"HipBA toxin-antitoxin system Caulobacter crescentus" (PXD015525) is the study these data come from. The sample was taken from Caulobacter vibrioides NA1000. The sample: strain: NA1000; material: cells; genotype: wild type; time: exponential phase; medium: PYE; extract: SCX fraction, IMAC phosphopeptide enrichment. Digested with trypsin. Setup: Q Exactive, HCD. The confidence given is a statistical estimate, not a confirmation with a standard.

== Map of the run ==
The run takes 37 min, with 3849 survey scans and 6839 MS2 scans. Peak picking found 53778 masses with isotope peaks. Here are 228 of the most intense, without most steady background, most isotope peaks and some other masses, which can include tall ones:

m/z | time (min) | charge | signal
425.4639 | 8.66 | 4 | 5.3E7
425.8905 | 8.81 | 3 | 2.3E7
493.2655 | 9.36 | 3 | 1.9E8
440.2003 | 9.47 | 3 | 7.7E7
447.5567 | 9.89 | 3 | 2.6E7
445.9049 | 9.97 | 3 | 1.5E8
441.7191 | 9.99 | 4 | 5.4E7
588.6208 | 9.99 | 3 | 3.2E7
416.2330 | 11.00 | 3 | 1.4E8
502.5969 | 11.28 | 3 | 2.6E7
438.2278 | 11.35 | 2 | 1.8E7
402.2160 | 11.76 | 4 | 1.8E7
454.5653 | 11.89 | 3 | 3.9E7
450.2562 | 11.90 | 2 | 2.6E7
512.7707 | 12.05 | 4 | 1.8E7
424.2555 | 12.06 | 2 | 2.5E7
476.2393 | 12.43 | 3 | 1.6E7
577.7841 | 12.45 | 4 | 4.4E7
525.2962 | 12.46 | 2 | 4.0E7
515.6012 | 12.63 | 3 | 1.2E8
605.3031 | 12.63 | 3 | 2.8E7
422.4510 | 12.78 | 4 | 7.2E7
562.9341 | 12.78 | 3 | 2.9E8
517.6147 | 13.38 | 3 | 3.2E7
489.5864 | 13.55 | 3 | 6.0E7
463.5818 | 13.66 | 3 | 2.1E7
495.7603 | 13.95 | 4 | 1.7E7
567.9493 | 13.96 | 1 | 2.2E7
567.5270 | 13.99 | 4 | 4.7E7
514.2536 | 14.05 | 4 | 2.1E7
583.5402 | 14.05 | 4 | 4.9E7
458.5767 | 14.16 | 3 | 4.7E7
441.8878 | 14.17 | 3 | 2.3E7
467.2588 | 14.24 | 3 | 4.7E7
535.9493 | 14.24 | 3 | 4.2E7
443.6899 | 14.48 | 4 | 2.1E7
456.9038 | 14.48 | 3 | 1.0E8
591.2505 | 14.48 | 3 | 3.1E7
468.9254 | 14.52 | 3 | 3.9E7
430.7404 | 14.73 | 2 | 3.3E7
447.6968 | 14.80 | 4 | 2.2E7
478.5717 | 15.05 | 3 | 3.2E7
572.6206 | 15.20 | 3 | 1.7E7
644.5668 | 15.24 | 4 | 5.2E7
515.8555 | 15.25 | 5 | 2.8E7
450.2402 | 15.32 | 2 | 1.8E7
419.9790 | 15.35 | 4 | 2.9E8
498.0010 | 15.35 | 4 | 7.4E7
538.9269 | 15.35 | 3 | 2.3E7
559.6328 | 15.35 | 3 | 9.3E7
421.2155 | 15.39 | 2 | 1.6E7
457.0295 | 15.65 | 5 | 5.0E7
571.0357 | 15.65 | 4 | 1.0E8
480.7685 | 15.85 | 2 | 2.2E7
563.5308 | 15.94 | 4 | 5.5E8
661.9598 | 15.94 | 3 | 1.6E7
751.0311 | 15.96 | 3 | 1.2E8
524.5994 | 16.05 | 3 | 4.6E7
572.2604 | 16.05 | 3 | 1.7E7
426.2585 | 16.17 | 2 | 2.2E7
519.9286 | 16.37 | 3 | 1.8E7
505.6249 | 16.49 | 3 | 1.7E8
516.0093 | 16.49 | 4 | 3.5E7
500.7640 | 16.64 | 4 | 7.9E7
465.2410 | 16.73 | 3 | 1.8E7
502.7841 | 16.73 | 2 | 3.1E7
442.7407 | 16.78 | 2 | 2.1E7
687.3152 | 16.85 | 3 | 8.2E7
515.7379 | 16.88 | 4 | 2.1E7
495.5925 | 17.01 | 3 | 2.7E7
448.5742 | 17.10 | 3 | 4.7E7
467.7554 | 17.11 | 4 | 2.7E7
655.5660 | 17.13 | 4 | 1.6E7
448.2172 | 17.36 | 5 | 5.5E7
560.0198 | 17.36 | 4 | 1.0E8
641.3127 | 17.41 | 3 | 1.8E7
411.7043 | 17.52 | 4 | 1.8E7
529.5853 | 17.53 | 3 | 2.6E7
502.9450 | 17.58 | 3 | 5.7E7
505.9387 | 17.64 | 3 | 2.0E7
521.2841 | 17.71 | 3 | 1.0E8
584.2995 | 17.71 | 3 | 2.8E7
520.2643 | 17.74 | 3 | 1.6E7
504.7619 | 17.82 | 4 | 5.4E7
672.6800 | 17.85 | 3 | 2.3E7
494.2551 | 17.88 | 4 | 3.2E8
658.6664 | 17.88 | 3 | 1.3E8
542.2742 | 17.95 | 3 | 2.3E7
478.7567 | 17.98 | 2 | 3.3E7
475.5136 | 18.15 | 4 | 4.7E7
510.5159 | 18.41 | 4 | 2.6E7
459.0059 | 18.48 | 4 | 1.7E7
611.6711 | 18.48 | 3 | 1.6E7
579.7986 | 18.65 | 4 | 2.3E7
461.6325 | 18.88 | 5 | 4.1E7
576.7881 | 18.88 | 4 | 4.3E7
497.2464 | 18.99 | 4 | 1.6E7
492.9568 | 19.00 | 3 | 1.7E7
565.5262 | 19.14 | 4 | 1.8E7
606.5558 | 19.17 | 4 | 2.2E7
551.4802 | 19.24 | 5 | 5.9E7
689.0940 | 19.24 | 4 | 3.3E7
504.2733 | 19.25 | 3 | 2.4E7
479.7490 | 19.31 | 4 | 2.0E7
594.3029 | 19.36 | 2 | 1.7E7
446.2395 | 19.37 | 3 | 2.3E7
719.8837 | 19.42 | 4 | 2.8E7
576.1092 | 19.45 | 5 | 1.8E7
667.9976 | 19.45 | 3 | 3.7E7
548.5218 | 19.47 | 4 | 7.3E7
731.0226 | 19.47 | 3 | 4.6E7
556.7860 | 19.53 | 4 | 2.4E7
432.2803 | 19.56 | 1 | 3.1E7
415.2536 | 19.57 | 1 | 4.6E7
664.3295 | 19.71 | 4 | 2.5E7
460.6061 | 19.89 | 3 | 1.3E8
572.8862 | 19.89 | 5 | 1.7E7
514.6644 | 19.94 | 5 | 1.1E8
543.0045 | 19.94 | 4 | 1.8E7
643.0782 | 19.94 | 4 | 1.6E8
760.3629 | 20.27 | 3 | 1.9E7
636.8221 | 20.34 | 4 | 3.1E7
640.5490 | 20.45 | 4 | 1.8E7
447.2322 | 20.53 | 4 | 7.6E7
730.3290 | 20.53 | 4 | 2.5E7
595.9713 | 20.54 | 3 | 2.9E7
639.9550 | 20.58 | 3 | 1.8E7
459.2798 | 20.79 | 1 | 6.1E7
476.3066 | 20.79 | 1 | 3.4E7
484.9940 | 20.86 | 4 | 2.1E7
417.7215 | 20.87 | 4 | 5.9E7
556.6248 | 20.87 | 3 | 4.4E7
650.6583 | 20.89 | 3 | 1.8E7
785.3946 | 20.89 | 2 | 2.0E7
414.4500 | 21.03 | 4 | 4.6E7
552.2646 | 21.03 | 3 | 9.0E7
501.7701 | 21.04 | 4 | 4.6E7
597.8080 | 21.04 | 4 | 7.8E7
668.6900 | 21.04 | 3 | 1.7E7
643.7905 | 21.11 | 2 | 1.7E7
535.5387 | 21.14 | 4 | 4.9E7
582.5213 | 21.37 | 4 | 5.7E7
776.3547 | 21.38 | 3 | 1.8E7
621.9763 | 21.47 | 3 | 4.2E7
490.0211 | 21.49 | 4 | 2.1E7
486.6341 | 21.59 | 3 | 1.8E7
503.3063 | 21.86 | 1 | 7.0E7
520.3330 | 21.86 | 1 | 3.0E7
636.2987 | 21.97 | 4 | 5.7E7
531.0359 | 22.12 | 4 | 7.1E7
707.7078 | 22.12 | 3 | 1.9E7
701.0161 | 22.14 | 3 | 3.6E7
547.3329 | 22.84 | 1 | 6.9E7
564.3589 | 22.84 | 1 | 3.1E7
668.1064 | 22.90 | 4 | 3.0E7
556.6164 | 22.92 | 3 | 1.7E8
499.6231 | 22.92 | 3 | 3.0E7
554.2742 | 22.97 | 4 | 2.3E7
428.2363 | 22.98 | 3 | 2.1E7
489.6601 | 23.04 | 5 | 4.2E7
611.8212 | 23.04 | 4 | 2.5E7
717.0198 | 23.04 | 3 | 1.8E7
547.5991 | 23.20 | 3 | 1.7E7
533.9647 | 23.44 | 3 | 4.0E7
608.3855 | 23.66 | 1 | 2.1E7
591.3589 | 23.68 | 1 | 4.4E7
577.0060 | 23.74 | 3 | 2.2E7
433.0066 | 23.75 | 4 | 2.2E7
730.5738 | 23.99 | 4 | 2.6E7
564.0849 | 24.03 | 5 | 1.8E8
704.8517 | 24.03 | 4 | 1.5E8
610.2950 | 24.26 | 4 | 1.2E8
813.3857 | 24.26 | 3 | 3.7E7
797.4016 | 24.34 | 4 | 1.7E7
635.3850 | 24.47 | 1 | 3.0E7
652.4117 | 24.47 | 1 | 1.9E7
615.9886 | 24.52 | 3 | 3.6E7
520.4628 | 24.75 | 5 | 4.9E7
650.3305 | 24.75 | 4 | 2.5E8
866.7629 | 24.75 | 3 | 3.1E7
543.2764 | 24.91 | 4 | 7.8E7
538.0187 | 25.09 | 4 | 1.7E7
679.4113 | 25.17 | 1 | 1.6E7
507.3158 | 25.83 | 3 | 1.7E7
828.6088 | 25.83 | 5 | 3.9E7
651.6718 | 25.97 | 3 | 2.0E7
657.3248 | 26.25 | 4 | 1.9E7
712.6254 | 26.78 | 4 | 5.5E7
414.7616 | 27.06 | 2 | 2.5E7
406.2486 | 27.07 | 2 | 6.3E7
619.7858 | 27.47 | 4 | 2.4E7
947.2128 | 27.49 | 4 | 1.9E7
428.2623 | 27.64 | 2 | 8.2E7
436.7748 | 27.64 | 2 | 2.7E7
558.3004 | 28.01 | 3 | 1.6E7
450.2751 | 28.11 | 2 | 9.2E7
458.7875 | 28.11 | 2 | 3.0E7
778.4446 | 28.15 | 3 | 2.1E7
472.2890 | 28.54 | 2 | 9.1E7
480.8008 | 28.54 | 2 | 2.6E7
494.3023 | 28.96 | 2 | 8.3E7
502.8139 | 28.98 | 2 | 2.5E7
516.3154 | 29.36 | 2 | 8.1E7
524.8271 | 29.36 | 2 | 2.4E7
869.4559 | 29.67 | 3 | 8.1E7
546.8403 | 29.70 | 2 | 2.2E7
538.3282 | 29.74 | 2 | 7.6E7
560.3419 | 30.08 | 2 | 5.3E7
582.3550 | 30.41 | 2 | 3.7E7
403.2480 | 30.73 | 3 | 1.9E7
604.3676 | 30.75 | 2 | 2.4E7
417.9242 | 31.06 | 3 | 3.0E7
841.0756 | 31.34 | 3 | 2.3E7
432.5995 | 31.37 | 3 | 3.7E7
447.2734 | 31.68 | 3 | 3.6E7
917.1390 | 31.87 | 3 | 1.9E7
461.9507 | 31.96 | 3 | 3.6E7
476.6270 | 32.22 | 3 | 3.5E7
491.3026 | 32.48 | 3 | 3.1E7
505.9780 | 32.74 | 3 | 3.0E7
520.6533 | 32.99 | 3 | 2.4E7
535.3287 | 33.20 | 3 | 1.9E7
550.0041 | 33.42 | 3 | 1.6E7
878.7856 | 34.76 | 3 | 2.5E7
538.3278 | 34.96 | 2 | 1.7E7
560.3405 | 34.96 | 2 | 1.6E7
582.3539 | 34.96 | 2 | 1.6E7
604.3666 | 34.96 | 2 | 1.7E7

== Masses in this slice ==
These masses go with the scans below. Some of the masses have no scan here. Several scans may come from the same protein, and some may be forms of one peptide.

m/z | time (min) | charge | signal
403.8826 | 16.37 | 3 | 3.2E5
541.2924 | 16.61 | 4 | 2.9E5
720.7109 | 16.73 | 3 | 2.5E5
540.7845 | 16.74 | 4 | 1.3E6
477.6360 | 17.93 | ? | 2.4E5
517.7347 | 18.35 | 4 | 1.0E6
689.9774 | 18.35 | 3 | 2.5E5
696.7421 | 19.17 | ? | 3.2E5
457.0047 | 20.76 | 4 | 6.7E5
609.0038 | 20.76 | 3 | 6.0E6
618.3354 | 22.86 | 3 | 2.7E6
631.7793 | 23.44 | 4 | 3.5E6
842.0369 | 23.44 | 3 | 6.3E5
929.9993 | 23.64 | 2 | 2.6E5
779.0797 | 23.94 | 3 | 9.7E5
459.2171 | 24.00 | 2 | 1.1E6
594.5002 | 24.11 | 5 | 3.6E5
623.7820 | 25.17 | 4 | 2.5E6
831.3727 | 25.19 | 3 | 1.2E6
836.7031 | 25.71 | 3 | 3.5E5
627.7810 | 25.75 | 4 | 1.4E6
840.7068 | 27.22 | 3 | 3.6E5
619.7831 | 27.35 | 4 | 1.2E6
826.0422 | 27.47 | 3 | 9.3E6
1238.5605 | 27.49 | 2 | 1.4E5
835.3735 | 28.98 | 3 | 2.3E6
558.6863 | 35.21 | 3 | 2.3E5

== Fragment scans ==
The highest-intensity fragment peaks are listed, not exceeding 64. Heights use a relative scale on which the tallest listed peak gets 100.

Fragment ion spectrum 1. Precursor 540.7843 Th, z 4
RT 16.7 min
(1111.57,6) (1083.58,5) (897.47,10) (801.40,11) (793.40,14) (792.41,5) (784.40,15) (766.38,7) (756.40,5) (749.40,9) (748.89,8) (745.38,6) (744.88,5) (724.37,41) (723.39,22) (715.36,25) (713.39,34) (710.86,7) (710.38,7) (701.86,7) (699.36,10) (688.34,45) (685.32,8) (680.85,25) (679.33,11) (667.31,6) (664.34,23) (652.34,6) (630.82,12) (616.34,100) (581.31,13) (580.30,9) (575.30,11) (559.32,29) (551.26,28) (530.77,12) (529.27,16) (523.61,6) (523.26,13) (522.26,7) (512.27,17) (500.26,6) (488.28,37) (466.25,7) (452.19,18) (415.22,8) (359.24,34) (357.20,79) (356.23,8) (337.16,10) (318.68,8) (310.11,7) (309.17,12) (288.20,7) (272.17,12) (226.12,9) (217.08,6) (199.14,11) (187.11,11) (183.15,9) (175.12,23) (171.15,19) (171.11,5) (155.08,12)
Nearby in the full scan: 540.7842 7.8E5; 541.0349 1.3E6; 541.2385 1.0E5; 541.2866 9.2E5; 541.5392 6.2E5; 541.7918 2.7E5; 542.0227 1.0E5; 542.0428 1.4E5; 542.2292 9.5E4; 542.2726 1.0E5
Ranked matches:
#1 AAGHDVIVTREPGGSPGAEAIR - 99%
From: Thymidylate kinase (tmk, Q9RQJ9)
What each peak is: PG internal = 155.08, y1 = 175.12, PGA internal = 226.12, y2 = 288.20, a4 = 309.17, GHD internal = 310.11, b4 = 337.16, y7^2 = 357.20, y3 = 359.24, b5 = 452.19, y4 = 488.28, a6 = 523.26, b6 = 551.26, y5 = 559.32, b11^2 = 575.30, y6 = 616.34, b13^2 = 652.34, b7 = 664.34, b14^2 = 680.85, y14^2 = 699.36, y7 = 713.39, b15-18^2 = 715.36, b15^2 = 724.37, y15^2 = 748.89, y15^2+i = 749.40, b17-18^2 = 792.41, b17^2 = 801.40

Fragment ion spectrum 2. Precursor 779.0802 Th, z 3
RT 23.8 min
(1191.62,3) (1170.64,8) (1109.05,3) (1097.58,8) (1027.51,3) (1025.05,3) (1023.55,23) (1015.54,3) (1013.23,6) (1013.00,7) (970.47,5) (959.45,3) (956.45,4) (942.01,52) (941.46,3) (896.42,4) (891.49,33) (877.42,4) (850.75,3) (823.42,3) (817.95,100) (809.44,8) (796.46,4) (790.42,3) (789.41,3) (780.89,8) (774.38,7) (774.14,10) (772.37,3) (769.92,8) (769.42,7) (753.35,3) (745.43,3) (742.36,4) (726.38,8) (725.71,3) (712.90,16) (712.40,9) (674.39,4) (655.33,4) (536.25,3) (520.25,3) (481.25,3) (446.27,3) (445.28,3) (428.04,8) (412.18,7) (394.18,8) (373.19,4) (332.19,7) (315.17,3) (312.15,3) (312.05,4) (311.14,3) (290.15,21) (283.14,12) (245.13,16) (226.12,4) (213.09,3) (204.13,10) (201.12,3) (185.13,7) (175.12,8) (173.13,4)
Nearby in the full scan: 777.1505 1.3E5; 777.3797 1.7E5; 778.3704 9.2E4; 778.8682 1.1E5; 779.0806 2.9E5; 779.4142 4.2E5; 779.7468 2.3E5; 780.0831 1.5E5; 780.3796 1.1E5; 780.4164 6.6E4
Ranked matches:
#1 AAFYTFPNPRPGVATATQLQGK - 99%
From: Bifunctional purine biosynthesis protein PurH (purH, Q9ABY4)
What each peak is: y2 = 204.13, FP internal = 245.13, FY-28 internal = 283.14, b3 = 290.15, FY internal = 311.14, y3-17 = 315.17, y3 = 332.19, FYT-18 internal = 394.18, FYT internal = 412.18, y4 = 445.28, b5-18 = 536.25, y6 = 674.39, y14^2 = 712.40, y15^2 = 769.42, y15^2+i = 769.92, y16-17^2 = 809.44, y16^2 = 817.95, y17^2 = 891.49, y18^2 = 942.01, y19^2 = 1023.55, y12 = 1170.64

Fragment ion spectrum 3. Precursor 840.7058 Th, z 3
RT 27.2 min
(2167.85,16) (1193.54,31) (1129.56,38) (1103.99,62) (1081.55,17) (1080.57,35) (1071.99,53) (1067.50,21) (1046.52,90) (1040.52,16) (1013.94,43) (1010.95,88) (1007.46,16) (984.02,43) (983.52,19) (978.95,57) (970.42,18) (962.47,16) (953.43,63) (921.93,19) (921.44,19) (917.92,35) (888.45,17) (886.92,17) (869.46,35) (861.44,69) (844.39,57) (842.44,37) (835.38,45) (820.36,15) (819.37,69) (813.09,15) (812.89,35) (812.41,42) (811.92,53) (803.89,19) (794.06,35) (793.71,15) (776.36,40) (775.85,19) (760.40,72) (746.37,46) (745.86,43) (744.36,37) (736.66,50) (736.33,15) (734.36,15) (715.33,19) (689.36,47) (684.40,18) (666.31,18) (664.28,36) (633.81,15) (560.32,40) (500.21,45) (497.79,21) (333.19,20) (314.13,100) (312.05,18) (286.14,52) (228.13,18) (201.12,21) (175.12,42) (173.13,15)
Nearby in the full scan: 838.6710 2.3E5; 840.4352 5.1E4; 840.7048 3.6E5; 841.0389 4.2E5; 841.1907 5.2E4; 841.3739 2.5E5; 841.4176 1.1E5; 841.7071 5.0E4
Ranked matches:
#1 [+27.9949]-DGLWDAFHGYHM[+15.9949]GQTAENIASR - 75%
From: Acetyl-CoA acetyltransferase (CCNA_00544, A0A0H3C5Q0), if the peptide is right
What each peak is: y1 = 175.12, NI internal = 228.13, a3 = 286.14, b3 = 314.13, y3 = 333.19, b4 = 500.21, y5 = 560.32, b11^2 = 664.28, y6 = 689.36, y19^3 = 736.33, y7 = 760.40, y14^2 = 775.85, prec-64^3 = 819.37, y15-18^2 = 835.38, y15^2 = 844.39, y8 = 861.44, y16^2 = 917.92, y17-64^2 = 921.44, y17^2 = 953.43, y18-64^2 = 978.95, y18^2 = 1010.95, y10 = 1046.52, y19-64^2 = 1071.99, y19^2 = 1103.99, y11-64 = 1129.56

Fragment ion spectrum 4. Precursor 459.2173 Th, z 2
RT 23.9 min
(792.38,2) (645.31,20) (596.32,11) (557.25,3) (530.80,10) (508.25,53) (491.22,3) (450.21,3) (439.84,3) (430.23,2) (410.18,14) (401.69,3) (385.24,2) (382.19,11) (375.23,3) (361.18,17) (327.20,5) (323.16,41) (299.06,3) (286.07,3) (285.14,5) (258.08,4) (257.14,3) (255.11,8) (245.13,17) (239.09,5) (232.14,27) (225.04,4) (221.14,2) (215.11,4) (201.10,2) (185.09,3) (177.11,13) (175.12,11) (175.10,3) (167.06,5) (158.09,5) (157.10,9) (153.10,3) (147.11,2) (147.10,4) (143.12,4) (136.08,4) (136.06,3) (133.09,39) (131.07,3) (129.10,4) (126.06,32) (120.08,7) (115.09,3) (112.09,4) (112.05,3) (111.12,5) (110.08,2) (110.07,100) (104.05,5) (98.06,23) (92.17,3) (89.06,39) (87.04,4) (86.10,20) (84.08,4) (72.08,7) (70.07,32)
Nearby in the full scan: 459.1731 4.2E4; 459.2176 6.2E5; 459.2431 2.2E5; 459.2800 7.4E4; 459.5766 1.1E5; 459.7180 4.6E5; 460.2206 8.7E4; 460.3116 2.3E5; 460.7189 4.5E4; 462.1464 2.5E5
Ranked matches: not identified

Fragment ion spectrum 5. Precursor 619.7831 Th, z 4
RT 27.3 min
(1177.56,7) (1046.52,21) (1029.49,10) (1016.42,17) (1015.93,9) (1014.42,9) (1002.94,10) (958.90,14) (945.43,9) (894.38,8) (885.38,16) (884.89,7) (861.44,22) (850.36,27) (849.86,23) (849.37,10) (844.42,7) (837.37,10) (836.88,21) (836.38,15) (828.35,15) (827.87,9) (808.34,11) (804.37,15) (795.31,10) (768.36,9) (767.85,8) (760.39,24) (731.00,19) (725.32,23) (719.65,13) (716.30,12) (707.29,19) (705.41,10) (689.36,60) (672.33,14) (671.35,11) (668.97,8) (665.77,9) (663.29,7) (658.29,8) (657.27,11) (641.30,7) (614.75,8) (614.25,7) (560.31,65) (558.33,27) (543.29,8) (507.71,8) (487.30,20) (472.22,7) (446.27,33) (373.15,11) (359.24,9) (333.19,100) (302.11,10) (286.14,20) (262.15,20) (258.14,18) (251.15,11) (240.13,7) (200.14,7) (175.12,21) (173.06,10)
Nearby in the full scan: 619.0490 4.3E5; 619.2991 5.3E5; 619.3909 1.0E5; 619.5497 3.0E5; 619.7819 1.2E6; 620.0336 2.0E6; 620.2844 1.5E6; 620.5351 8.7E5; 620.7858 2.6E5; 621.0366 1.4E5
Ranked matches:
#1 DGLWDAFHGYHMGQTAENIASR - 99%
From: Acetyl-CoA acetyltransferase (CCNA_00544, A0A0H3C5Q0)
What each peak is: b2 = 173.06, y1 = 175.12, a3 = 258.14, y2 = 262.15, b3 = 286.14, WD internal = 302.11, y3 = 333.19, WDA internal = 373.15, y4 = 446.27, b4 = 472.22, y5-17 = 543.29, y5 = 560.31, b6 = 658.29, y18^3 = 668.97, y6-18 = 671.35, y6-17 = 672.33, y6 = 689.36, y19^3 = 731.00, y7 = 760.39, y14^2 = 767.85, y14^2+i = 768.36, b14^2 = 808.34, y15-17^2 = 827.87, y15^2 = 836.38, y15^2+i = 836.88, y8-17 = 844.42, b15-18^2 = 849.86, b15-18^2+i = 850.36, y8 = 861.44, b16^2 = 894.38, y17^2 = 945.43, b17^2 = 958.90, y18^2 = 1002.94, b18^2 = 1015.93, y10-17 = 1029.49, y10 = 1046.52, y11 = 1177.56
Further peaks fit a co-eluting peptide: IHFDAGYVPAHQDMDAFAQALR [z=4] - b2 = 251.15, y3 = 359.24, y4 = 487.30, y5 = 558.33, b6 = 641.30, y6 = 705.41, b7 = 804.37

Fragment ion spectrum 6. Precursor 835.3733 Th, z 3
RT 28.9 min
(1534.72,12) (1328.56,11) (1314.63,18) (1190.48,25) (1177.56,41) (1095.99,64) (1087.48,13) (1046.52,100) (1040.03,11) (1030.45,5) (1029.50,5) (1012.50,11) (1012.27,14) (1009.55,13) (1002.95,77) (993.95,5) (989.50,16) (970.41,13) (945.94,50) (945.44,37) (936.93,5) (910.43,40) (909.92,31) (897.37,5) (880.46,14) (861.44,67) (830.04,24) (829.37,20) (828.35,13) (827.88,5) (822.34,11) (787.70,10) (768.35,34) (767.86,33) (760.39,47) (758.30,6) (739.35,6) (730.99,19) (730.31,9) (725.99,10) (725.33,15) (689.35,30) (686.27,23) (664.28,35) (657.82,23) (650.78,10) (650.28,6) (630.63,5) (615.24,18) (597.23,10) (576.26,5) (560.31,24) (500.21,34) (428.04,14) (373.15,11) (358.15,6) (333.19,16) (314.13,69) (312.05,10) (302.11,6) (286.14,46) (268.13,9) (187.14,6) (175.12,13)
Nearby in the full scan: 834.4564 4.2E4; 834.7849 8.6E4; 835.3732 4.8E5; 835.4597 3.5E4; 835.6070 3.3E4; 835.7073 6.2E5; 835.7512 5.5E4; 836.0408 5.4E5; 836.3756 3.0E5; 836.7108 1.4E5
Compared with scan 5, the neutral mass is about 27.99 Da heavier. The peaks in common include that scan's y7, y8, y10, y11, y14^2, y17^2, y18^2 and y19^3. Moved by the same mass, divided by the ion's charge: that scan's b3 to 314.13, b4 to 500.21, b6 to 686.27, b14^2 to 822.34.
Ranked matches:
#1 [+27.9949]-DGLWDAFHGYHMGQTAENIASR - 80%
From: Acetyl-CoA acetyltransferase (CCNA_00544, A0A0H3C5Q0), if the peptide is right
What each peak is: y1 = 175.12, a3 = 286.14, WD internal = 302.11, b3 = 314.13, y3 = 333.19, HGY internal = 358.15, WDA internal = 373.15, b4 = 500.21, y5 = 560.31, b5-18 = 597.23, b5 = 615.24, y12^2 = 657.82, b11^2 = 664.28, b6 = 686.27, y6 = 689.35, y19^3 = 730.99, y13^2 = 739.35, b13^2 = 758.30, y7 = 760.39, y14^2 = 767.86, y21^3 = 787.70, b14^2 = 822.34, y15-17^2 = 827.88, prec-18^3 = 829.37, y8 = 861.44, y16^2 = 909.92, y16^2+i = 910.43, y17-17^2 = 936.93, y17^2 = 945.44, y17^2+i = 945.94, b8 = 970.41, y9 = 989.50, y18-18^2 = 993.95, y18^2 = 1002.95, y10-17 = 1029.50, y10 = 1046.52, y19-17^2 = 1087.48, y19^2 = 1095.99, y11 = 1177.56, b10 = 1190.48, y12 = 1314.63, y14 = 1534.72

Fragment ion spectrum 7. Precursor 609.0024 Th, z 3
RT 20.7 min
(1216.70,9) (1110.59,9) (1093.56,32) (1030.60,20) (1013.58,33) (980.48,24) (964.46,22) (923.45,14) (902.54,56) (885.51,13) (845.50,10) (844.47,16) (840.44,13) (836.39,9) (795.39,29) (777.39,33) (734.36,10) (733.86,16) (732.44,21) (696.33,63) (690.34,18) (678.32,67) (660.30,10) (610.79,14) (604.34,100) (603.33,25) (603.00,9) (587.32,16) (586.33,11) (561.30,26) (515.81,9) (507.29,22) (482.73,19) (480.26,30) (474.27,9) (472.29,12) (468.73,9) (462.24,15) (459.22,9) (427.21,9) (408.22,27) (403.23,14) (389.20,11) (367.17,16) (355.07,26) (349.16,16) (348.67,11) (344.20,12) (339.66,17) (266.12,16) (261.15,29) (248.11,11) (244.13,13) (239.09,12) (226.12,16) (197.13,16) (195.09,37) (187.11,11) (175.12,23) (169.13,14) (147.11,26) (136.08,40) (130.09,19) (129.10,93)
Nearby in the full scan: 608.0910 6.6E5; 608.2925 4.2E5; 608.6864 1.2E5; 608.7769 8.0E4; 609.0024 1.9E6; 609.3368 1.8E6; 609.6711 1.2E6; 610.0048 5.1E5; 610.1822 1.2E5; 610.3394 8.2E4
Ranked matches:
#1 HGATIESVQGLKPVFNK - 99%
From: Acetyl-CoA acetyltransferase (CCNA_00544, A0A0H3C5Q0)
What each peak is: y1-18 = 129.10, y1-17 = 130.09, y1 = 147.11, PV-28 internal = 169.13, SV internal = 187.11, b2 = 195.09, PV internal = 197.13, y2-17 = 244.13, b3-18 = 248.11, y2 = 261.15, b3 = 266.12, b7-18^2 = 339.66, PVF internal = 344.20, b7^2 = 348.67, b4-18 = 349.16, b4 = 367.17, b8-18^2 = 389.20, y3 = 408.22, b5-18 = 462.24, KPVF internal = 472.29, b5 = 480.26, y4 = 507.29, y9^2 = 515.81, prec-18^3 = 603.00, prec-17^3 = 603.33, y5 = 604.34, b7-18 = 678.32, b7 = 696.33, y6 = 732.44, b8-18 = 777.39, b8 = 795.39, y16^2 = 844.47, y8-17 = 885.51, y8 = 902.54, b9 = 923.45, b10 = 980.48, y9-17 = 1013.58, y9 = 1030.60, b11 = 1093.56, y11 = 1216.70

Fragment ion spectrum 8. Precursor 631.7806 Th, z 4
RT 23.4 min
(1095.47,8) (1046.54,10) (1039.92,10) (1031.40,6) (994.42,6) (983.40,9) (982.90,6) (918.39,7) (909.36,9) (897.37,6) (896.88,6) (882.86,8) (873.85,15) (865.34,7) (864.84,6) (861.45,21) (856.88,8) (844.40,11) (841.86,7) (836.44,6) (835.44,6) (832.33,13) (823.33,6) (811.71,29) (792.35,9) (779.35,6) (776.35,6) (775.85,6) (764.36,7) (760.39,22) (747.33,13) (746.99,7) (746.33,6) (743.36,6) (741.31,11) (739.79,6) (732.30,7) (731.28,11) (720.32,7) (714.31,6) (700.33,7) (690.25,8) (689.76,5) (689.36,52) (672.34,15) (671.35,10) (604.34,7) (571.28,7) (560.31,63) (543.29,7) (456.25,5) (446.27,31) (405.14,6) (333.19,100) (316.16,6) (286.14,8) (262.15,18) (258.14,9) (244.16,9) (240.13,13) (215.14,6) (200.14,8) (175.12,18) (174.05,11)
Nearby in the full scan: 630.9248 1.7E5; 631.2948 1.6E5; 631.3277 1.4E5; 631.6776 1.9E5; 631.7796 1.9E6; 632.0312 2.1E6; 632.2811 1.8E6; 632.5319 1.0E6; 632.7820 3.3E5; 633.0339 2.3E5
Compared with scan 5, this peptide measures about 47.99 Da heavier. Recurring here: that scan's b3, y1, y2, y3, y4, y5, y6 and y7. Shifted by that mass, divided by the ion's charge: scan 5's b14^2 to 832.33, b16^2 to 918.39, b17^2 to 982.90, b18^2 to 1039.92, y19^3 to 746.99.
Ranked matches:
#1 DGLW[+31.9898]DAFHGYHM[+15.9949]GQTAENIASR - 80%
From: Acetyl-CoA acetyltransferase (CCNA_00544, A0A0H3C5Q0), if the peptide is right
What each peak is: y1 = 175.12, a3 = 258.14, y2 = 262.15, b3 = 286.14, y3-17 = 316.16, y3 = 333.19, W[+31.9898]DA internal = 405.14, y4 = 446.27, y5-17 = 543.29, y5 = 560.31, y6-18 = 671.35, y6-17 = 672.34, y6 = 689.36, b12^2 = 739.79, y7-17 = 743.36, y19^3 = 746.99, y19^3+i = 747.33, y7 = 760.39, y14^2 = 775.85, y14^2+i = 776.35, b14-18^2 = 823.33, b14^2 = 832.33, b15-18^2 = 873.85, b15^2 = 882.86, b16-18^2 = 909.36, b16^2 = 918.39, b17^2 = 982.90, b17^2+i = 983.40, b18-17^2 = 1031.40, b18^2 = 1039.92

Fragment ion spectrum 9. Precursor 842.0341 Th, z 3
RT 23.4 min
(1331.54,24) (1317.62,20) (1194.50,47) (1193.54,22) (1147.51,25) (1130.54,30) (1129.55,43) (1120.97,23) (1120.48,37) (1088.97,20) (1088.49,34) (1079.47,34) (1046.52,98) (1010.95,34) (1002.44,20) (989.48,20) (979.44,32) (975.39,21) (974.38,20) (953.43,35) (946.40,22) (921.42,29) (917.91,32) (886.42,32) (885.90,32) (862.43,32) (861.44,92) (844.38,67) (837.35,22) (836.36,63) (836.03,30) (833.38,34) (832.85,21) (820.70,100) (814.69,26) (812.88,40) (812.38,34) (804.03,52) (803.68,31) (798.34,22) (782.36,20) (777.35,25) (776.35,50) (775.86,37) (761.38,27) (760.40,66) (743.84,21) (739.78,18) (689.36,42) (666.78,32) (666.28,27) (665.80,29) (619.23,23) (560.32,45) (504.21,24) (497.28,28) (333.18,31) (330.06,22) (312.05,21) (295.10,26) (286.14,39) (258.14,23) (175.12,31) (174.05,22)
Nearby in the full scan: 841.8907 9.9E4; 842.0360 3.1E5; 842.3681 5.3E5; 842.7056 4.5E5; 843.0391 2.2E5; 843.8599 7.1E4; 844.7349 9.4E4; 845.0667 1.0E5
Against scan 5, the neutral mass is about 47.98 Da heavier. The peaks in common include scan 5's b3, y1, y3, y5, y6, y7, y8 and y10.
Ranked matches:
#1 DGLW[+31.9898]DAFHGYHM[+15.9949]GQTAENIASR - 90%
From: Acetyl-CoA acetyltransferase (CCNA_00544, A0A0H3C5Q0)
What each peak is: y1 = 175.12, a3 = 258.14, b3 = 286.14, y3 = 333.18, b4 = 504.21, y5 = 560.32, b5 = 619.23, y12^2 = 665.80, b11^2 = 666.28, b11^2+i = 666.78, y6 = 689.36, b12^2 = 739.78, y7 = 760.40, y14^2 = 775.86, y15-64^2 = 812.38, y15-64^2+i = 812.88, prec-64^3 = 820.70, prec-18^3 = 836.03, prec-17^3 = 836.36, b7 = 837.35, y15^2 = 844.38, y8 = 861.44, y16^2 = 917.91, a8 = 946.40, y17^2 = 953.43, b8 = 974.38, y9 = 989.48, y18-17^2 = 1002.44, y18^2 = 1010.95, y10 = 1046.52, y11-64 = 1129.55, y11 = 1193.54, b10 = 1194.50, b11 = 1331.54

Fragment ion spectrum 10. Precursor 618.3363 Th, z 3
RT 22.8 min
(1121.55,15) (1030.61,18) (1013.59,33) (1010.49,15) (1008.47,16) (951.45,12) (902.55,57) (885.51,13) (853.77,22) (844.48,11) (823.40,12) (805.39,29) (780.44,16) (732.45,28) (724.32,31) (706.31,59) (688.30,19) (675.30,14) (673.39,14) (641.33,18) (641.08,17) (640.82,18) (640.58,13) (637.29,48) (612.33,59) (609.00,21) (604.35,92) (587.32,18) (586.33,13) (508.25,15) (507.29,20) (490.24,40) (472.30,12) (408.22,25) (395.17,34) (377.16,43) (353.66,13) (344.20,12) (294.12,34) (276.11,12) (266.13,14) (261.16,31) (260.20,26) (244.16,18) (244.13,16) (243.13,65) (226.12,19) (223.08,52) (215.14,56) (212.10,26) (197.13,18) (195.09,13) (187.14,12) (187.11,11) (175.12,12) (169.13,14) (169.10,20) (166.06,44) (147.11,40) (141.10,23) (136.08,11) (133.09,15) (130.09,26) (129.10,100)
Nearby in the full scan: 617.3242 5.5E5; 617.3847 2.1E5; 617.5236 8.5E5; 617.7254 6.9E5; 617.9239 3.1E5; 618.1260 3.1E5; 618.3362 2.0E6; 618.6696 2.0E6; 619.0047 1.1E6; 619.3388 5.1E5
Compared with scan 7, the neutral mass is about 28.00 Da heavier. Recurring here: that scan's y2, y3, y4, y5, y6, y8, y9 and y16^2. Moved by the same mass: that scan's b2 to 223.08, b3 to 294.12, b4 to 395.17, b5 to 508.25, b7 to 724.32.
Ranked matches:
#1 [+27.9949]-HGATIESVQGLKPVFNK - 85%
From: Acetyl-CoA acetyltransferase (CCNA_00544, A0A0H3C5Q0)
What each peak is: y1-18 = 129.10, y1-17 = 130.09, y1 = 147.11, b1 = 166.06, SV-18 internal = 169.10, PV-28 internal = 169.13, SV internal = 187.11, TI-28 internal = 187.14, a2 = 195.09, PV internal = 197.13, TI internal = 215.14, b2 = 223.08, IE internal = 243.13, y2-17 = 244.13, y2 = 261.16, a3 = 266.13, b3-18 = 276.11, b3 = 294.12, PVF internal = 344.20, b7-18^2 = 353.66, b4-18 = 377.16, b4 = 395.17, y3 = 408.22, b5-18 = 490.24, y4 = 507.29, b5 = 508.25, y5-17 = 587.32, y5 = 604.35, prec-18^3 = 612.33, b6 = 637.29, y12^2 = 673.39, b7-18 = 706.31, b7 = 724.32, y6 = 732.45, y14^2 = 780.44, b8-18 = 805.39, b8 = 823.40, y16^2 = 844.48, y8-17 = 885.51, y8 = 902.55, b9 = 951.45, b10 = 1008.47, y9-17 = 1013.59, y9 = 1030.61, b11 = 1121.55

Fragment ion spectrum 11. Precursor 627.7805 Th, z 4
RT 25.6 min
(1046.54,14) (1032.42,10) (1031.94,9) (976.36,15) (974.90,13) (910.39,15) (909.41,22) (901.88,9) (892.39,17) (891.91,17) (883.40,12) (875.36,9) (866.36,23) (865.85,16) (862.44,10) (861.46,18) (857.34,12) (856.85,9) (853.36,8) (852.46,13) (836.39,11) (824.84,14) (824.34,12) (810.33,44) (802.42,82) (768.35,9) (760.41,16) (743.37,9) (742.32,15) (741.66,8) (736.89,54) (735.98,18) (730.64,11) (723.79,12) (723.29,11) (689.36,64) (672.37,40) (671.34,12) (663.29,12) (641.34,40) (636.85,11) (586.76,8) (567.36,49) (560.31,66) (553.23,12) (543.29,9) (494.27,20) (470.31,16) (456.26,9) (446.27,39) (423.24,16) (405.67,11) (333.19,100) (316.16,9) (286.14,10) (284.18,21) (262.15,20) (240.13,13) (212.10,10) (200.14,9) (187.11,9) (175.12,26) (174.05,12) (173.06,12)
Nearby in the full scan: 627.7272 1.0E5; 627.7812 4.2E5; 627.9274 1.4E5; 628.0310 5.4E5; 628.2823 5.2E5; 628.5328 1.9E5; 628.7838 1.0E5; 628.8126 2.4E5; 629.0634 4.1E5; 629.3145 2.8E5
Ranked matches:
#1 DGLW[+31.9898]DAFHGYHMGQTAENIASR - 35%
From: Acetyl-CoA acetyltransferase (CCNA_00544, A0A0H3C5Q0), if the peptide is right
What each peak is: b2 = 173.06, y1 = 175.12, y2 = 262.15, b3 = 286.14, y3-17 = 316.16, y3 = 333.19, y4 = 446.27, y5-17 = 543.29, y5 = 560.31, y6 = 689.36, y19^3 = 741.66, y7-17 = 743.37, b14^2 = 824.34, b14^2+i = 824.84, y15^2 = 836.39, b15-18^2 = 865.85, b15-18^2+i = 866.36, b17^2 = 974.90

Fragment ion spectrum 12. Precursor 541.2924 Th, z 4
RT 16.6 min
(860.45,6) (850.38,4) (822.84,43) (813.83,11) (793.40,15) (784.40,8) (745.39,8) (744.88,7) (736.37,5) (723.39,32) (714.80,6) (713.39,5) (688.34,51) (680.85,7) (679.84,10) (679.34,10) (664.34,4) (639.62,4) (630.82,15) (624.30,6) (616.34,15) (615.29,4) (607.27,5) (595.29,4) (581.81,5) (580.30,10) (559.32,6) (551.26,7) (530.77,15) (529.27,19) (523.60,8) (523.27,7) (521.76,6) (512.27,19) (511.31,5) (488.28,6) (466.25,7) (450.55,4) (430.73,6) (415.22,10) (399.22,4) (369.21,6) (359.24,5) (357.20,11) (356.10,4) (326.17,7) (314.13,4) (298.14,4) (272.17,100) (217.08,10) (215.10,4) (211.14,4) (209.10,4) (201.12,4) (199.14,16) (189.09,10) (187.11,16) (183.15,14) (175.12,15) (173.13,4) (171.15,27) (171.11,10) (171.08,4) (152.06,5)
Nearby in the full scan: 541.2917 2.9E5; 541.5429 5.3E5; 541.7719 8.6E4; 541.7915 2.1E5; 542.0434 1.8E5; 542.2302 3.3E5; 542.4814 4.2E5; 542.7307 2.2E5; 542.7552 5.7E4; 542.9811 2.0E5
Ranked matches:
#1 AAGHDVIVTREPGGSPGAEAIR selected as M+2 - 90%
From: Thymidylate kinase (tmk, Q9RQJ9)
What each peak is: y1 = 175.12, y7^2 = 357.20, y3 = 359.24, y4 = 488.28, b6 = 551.26, y5 = 559.32, y6 = 616.34, b7 = 664.34, b14^2 = 680.85, y7 = 713.39, b8-18 = 745.39

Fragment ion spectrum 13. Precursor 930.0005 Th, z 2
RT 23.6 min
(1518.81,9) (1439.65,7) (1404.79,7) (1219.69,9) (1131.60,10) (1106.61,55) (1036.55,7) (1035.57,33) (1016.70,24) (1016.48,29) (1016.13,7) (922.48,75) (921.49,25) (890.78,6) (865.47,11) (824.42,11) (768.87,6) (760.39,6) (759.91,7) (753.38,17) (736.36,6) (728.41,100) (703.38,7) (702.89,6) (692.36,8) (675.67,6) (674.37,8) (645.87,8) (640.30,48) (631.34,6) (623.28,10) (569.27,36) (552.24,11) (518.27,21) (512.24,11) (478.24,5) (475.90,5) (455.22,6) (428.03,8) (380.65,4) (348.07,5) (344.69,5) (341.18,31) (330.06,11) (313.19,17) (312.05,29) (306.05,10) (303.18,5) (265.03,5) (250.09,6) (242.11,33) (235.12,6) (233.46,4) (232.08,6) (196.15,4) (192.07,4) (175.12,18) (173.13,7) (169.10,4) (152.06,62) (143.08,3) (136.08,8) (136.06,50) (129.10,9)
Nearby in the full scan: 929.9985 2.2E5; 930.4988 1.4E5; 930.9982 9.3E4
Ranked matches:
#1 [+27.9949]-VNVNGGAIAIGHPIGASGAR - 85%
From: Acetyl-CoA acetyltransferase (CCNA_00544, A0A0H3C5Q0)
What each peak is: y1 = 175.12, HP internal = 235.12, b2 = 242.11, y3 = 303.18, a3 = 313.19, b3 = 341.18, b4 = 455.22, b5 = 512.24, y6 = 518.27, b6-17 = 552.24, b6 = 569.27, b7-17 = 623.28, y7 = 631.34, b7 = 640.30, y14^2 = 645.87, y15^2 = 674.37, y16^2 = 702.89, y8 = 728.41, b8-17 = 736.36, b8 = 753.38, y17^2 = 759.91, b9 = 824.42, y9 = 865.47, prec-17^2 = 921.49, y10 = 922.48, y11 = 1035.57, y12 = 1106.61, b12 = 1131.60, y13 = 1219.69, y16 = 1404.79, y17 = 1518.81

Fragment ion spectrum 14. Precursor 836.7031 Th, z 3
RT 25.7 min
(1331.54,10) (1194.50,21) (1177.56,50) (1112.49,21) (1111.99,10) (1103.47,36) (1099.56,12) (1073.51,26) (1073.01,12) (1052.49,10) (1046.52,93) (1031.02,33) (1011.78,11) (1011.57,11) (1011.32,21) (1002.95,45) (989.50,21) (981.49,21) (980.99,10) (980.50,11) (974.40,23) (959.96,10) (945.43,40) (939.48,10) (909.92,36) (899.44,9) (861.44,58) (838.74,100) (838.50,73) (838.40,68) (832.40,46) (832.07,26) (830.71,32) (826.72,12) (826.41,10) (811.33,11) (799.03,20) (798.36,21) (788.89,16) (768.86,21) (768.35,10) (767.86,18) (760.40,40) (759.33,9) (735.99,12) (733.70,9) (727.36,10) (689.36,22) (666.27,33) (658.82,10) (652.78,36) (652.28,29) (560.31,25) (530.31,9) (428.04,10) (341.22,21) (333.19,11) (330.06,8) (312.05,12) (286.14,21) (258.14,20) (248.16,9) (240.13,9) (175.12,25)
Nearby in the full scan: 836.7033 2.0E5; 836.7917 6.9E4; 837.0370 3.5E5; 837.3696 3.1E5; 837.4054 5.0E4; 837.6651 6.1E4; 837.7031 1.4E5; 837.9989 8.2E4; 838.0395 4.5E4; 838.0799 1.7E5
Relative to scan 9, this peptide measures about 15.99 Da lighter. Shared peaks include that scan's y1, y3, y5, y6, y7, y8, y9 and y10. Moved by the same mass, divided by the ion's charge: scan 9's y11 to 1177.56, y14^2 to 767.86, y16^2 to 909.92, y18^2 to 1002.95.
Ranked matches:
#1 DGLW[+31.9898]DAFHGYHMGQTAENIASR - 90%
From: Acetyl-CoA acetyltransferase (CCNA_00544, A0A0H3C5Q0)
What each peak is: y1 = 175.12, a3 = 258.14, b3 = 286.14, y3 = 333.19, y5 = 560.31, b11^2 = 666.27, y6 = 689.36, y14-17^2 = 759.33, y7 = 760.40, y14^2 = 767.86, prec-18^3 = 830.71, y8 = 861.44, y16^2 = 909.92, b8 = 974.40, y9 = 989.50, y18^2 = 1002.95, y10 = 1046.52, y19-17^2 = 1103.47, y19^2 = 1111.99, y19^2+i = 1112.49, y11 = 1177.56, b11 = 1331.54

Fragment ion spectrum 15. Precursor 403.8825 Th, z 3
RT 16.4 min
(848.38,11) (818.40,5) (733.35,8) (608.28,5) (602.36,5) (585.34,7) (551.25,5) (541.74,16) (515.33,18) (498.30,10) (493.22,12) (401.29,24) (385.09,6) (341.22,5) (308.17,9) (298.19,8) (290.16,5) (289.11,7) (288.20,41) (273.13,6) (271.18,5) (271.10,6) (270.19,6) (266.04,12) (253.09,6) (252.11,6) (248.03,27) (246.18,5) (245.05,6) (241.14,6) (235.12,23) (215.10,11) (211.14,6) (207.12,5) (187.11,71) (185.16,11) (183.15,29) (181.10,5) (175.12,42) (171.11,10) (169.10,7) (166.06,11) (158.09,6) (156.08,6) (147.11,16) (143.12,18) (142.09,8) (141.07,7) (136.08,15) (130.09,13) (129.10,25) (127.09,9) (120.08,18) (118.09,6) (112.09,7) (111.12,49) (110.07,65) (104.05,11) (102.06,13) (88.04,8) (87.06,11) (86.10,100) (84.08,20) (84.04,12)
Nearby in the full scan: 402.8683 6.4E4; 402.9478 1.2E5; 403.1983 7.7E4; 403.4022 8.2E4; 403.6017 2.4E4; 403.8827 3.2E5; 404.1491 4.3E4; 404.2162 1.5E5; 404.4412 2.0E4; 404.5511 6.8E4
Ranked matches:
#1 GLHNEGSNLLR - 99%
From: UPF0262 protein CCNA_02430 (CCNA_02430, B8GZA6)
What each peak is: imm(E-18) = 84.04, imm(L/I) = 86.10, imm(N) = 87.06, imm(E) = 102.06, imm(H) = 110.07, imm(R-17) = 112.09, a2 = 143.12, y1-17 = 158.09, b2 = 171.11, y1 = 175.12, y2-18 = 270.19, y2-17 = 271.18, y2 = 288.20, b3-18 = 290.16, b3 = 308.17, NLL internal = 341.22, y3 = 401.29, y4-17 = 498.30, y4 = 515.33, b5 = 551.25, y5-17 = 585.34, y5 = 602.36, b6 = 608.28

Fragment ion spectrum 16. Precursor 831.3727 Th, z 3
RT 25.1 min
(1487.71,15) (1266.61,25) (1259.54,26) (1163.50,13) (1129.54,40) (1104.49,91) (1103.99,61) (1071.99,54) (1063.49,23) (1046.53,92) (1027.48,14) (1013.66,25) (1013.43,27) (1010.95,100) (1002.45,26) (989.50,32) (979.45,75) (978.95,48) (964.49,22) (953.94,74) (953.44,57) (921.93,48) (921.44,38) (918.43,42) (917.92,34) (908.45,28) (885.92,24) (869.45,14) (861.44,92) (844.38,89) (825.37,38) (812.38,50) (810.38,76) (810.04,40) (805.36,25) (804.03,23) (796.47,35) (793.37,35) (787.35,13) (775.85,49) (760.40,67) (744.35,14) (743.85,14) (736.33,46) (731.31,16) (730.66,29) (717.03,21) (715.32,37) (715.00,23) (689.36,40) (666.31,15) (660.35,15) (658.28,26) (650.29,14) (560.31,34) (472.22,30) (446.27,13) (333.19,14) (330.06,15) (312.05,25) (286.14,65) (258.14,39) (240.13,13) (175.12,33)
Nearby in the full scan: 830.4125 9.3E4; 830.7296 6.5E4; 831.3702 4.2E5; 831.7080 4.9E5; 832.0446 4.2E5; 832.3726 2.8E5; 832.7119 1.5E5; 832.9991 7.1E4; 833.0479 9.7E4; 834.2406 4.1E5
Against scan 5, this peptide measures about 15.99 Da heavier. Shared peaks include scan 5's y1, y3, y4, y5, y6, y7, y8 and y10. Shifted by that mass, divided by the ion's charge: that scan's y14^2 to 775.85, y15^2 to 844.38, y17^2 to 953.44, y18^2 to 1010.95, y19^3 to 736.33.
Ranked matches:
#1 DGLWDAFHGYHM[+15.9949]GQTAENIASR - 99%
From: Acetyl-CoA acetyltransferase (CCNA_00544, A0A0H3C5Q0)
What each peak is: y1 = 175.12, a3 = 258.14, b3 = 286.14, y3 = 333.19, y4 = 446.27, b4 = 472.22, y5 = 560.31, b11^2 = 650.29, b6 = 658.28, y6 = 689.36, y19^3 = 736.33, y14-64^2 = 743.85, y14-64^2+i = 744.35, y7 = 760.40, y14^2 = 775.85, b7-18 = 787.35, b7 = 805.36, prec-64^3 = 810.04, prec-64^3+i = 810.38, y15-64^2 = 812.38, prec-18^3 = 825.37, y15^2 = 844.38, y8 = 861.44, y16-64^2 = 885.92, y16^2 = 917.92, y16^2+i = 918.43, y17-64^2 = 921.44, y17^2 = 953.44, y17^2+i = 953.94, y18-64^2 = 978.95, y18-64^2+i = 979.45, y9 = 989.50, y18-17^2 = 1002.45, y18^2 = 1010.95, y10 = 1046.53, y19-64^2 = 1071.99, y19^2 = 1103.99, y19^2+i = 1104.49, y12-64 = 1266.61

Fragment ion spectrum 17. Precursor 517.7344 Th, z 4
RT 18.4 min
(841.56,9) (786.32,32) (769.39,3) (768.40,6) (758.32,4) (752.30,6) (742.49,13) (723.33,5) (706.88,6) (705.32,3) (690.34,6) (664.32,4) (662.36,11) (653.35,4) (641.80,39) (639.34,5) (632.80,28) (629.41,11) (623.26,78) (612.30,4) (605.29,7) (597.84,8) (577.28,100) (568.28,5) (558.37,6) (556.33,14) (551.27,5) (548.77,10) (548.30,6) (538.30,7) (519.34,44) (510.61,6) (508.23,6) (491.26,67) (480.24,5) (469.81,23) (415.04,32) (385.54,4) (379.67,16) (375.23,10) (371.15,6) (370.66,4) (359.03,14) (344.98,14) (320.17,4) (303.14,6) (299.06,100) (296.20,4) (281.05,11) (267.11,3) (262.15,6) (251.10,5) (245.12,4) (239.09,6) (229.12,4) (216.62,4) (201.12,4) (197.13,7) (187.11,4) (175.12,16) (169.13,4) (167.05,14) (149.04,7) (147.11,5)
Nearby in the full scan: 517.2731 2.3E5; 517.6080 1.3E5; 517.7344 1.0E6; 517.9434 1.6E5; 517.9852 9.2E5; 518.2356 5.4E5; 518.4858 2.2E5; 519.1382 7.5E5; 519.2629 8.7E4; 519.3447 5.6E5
Ranked matches:
#1 YRGMDYEGDGRETYLSR - 99%
From: TonB-dependent receptor (CCNA_00858, A0A0H3C6P3)
What each peak is: y1 = 175.12, LS internal = 201.12, y2-17 = 245.12, y2 = 262.15, b2-17 = 303.14, b2 = 320.17, y3 = 375.23, a4 = 480.24, y8^2 = 491.26, b4 = 508.23, y4 = 538.30, y9^2 = 548.77, y10-18^2 = 568.28, y10^2 = 577.28, b5 = 623.26, y11-18^2 = 632.80, y5 = 639.34, y11^2 = 641.80, y12^2 = 723.33, a6 = 758.32, b6 = 786.32

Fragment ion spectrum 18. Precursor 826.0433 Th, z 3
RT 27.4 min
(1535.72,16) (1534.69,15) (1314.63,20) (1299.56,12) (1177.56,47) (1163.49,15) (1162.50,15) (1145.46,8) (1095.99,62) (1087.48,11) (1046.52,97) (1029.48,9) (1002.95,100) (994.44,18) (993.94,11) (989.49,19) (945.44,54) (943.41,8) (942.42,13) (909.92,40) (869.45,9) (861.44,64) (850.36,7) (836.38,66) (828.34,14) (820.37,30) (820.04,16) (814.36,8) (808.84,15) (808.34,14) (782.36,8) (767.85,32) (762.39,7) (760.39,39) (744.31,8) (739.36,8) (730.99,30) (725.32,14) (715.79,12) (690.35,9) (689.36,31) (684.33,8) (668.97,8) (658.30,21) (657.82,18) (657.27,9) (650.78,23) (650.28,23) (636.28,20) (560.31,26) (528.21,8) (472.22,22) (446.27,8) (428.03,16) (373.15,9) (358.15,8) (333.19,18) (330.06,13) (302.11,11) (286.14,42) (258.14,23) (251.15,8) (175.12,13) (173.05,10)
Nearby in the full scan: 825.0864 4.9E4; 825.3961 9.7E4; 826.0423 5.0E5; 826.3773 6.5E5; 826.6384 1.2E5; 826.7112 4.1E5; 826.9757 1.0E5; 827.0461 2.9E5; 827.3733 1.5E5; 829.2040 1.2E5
Same neutral mass as scan 5, in a different charge state and at about the same time. Recurring here: that scan's y8, y10, y11, y14^2, y15^2, y17^2, y18^2 and y19^3.
Ranked matches:
#1 DGLWDAFHGYHMGQTAENIASR - 99%
From: Acetyl-CoA acetyltransferase (CCNA_00544, A0A0H3C5Q0)
What each peak is: b2 = 173.05, y1 = 175.12, a3 = 258.14, b3 = 286.14, WD internal = 302.11, y3 = 333.19, HGY internal = 358.15, WDA internal = 373.15, y4 = 446.27, b4 = 472.22, y5 = 560.31, b11^2 = 650.28, b11^2+i = 650.78, y12^2 = 657.82, y6 = 689.36, b12^2 = 715.79, y19^3 = 730.99, b13^2 = 744.31, y7 = 760.39, y14^2 = 767.85, b14^2 = 808.34, b14^2+i = 808.84, prec-18^3 = 820.04, prec-17^3 = 820.37, y15^2 = 836.38, b15-17^2 = 850.36, y8 = 861.44, y16^2 = 909.92, y17^2 = 945.44, y9 = 989.49, y18-18^2 = 993.94, y18-17^2 = 994.44, y18^2 = 1002.95, y10 = 1046.52, y19-17^2 = 1087.48, y19^2 = 1095.99, b10 = 1162.50, y11 = 1177.56, b11 = 1299.56, y12 = 1314.63, y14 = 1534.69

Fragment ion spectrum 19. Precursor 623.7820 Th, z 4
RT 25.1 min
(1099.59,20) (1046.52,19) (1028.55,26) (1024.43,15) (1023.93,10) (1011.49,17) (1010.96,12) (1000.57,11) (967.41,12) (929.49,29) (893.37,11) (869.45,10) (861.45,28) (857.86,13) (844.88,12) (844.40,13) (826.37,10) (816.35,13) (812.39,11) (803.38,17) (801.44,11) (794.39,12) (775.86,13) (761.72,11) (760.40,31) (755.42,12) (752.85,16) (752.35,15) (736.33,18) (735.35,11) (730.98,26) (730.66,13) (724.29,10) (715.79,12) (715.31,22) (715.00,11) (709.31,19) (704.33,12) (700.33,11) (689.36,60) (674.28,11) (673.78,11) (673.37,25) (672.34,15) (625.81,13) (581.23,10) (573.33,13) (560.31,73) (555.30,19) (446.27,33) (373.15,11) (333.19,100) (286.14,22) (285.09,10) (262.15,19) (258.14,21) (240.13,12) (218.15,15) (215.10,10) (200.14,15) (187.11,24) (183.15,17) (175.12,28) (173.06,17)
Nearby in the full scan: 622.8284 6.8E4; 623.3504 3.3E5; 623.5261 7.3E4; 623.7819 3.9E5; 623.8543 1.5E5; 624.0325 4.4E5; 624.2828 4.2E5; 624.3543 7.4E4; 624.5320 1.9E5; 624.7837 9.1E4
Same neutral mass as scan 16, in a different charge state and at about the same time. Recurring here: that scan's y5, y6, y7, y8, y10, y14^2, y18^2 and y19^3.
Ranked matches:
#1 DGLWDAFHGYHM[+15.9949]GQTAENIASR - 99%
From: Acetyl-CoA acetyltransferase (CCNA_00544, A0A0H3C5Q0)
What each peak is: b2 = 173.06, y1 = 175.12, a3 = 258.14, y2 = 262.15, b3 = 286.14, y3 = 333.19, WDA internal = 373.15, y4 = 446.27, y5 = 560.31, y6-17 = 672.34, y6 = 689.36, y19^3 = 736.33, y7 = 760.40, y14^2 = 775.86, b14^2 = 816.35, y8-17 = 844.40, b15-18^2 = 857.86, y8 = 861.45, b16-18^2 = 893.37, y18^2 = 1010.96, b18^2 = 1023.93, b18^2+i = 1024.43, y10 = 1046.52

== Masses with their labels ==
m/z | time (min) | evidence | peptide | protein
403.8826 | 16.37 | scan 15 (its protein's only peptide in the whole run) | GLHNEGSNLLR | CCNA_02430 (rests on one peptide)
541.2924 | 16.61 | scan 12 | AAGHDVIVTREPGGSPGAEAIR selected as M+2 | tmk
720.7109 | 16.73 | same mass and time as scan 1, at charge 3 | AAGHDVIVTREPGGSPGAEAIR | tmk
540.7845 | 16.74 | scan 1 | AAGHDVIVTREPGGSPGAEAIR | tmk
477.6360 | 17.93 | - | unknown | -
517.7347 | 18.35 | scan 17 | YRGMDYEGDGRETYLSR | TonB-dependent receptor (A0A0H3C6P3)
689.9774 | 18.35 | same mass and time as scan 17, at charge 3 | YRGMDYEGDGRETYLSR | TonB-dependent receptor (A0A0H3C6P3)
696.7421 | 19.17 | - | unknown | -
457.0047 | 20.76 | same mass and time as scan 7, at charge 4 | HGATIESVQGLKPVFNK | Acetyl-CoA acetyltransferase (A0A0H3C5Q0)
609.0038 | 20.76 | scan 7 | HGATIESVQGLKPVFNK | Acetyl-CoA acetyltransferase (A0A0H3C5Q0)
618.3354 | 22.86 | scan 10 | [+27.9949]-HGATIESVQGLKPVFNK | Acetyl-CoA acetyltransferase (A0A0H3C5Q0)
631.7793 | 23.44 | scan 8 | DGLW[+31.9898]DAFHGYHM[+15.9949]GQTAENIASR (uncertain) | Acetyl-CoA acetyltransferase (A0A0H3C5Q0), if the peptide is right
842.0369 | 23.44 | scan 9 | DGLW[+31.9898]DAFHGYHM[+15.9949]GQTAENIASR | Acetyl-CoA acetyltransferase (A0A0H3C5Q0)
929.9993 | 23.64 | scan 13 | [+27.9949]-VNVNGGAIAIGHPIGASGAR | Acetyl-CoA acetyltransferase (A0A0H3C5Q0)
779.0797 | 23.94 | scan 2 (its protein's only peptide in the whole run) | AAFYTFPNPRPGVATATQLQGK | purH (rests on one peptide)
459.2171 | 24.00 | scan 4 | unknown | -
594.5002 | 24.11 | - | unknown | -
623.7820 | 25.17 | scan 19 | DGLWDAFHGYHM[+15.9949]GQTAENIASR | Acetyl-CoA acetyltransferase (A0A0H3C5Q0)
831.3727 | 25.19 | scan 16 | DGLWDAFHGYHM[+15.9949]GQTAENIASR | Acetyl-CoA acetyltransferase (A0A0H3C5Q0)
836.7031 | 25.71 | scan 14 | DGLW[+31.9898]DAFHGYHMGQTAENIASR | Acetyl-CoA acetyltransferase (A0A0H3C5Q0)
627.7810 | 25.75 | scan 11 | DGLW[+31.9898]DAFHGYHMGQTAENIASR (only a guess) | Acetyl-CoA acetyltransferase (A0A0H3C5Q0), if the peptide is right
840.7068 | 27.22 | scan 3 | [+27.9949]-DGLWDAFHGYHM[+15.9949]GQTAENIASR (uncertain) | Acetyl-CoA acetyltransferase (A0A0H3C5Q0), if the peptide is right
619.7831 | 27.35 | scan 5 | DGLWDAFHGYHMGQTAENIASR | Acetyl-CoA acetyltransferase (A0A0H3C5Q0)
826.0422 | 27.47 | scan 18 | DGLWDAFHGYHMGQTAENIASR | Acetyl-CoA acetyltransferase (A0A0H3C5Q0)
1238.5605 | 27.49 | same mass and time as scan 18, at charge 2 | DGLWDAFHGYHMGQTAENIASR | Acetyl-CoA acetyltransferase (A0A0H3C5Q0)
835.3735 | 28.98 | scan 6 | [+27.9949]-DGLWDAFHGYHMGQTAENIASR (uncertain) | Acetyl-CoA acetyltransferase (A0A0H3C5Q0), if the peptide is right
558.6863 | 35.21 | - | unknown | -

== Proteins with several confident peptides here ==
- Scans 5, 7, 9, 10, 13, 14, 16, 18 and 19: 3 peptides of Acetyl-CoA acetyltransferase (CCNA_00544, A0A0H3C5Q0). These scans cover residues 145-166, 220-236 and 336-355 of its 391 residues. Scans 3, 6, 8 and 11 may belong here too.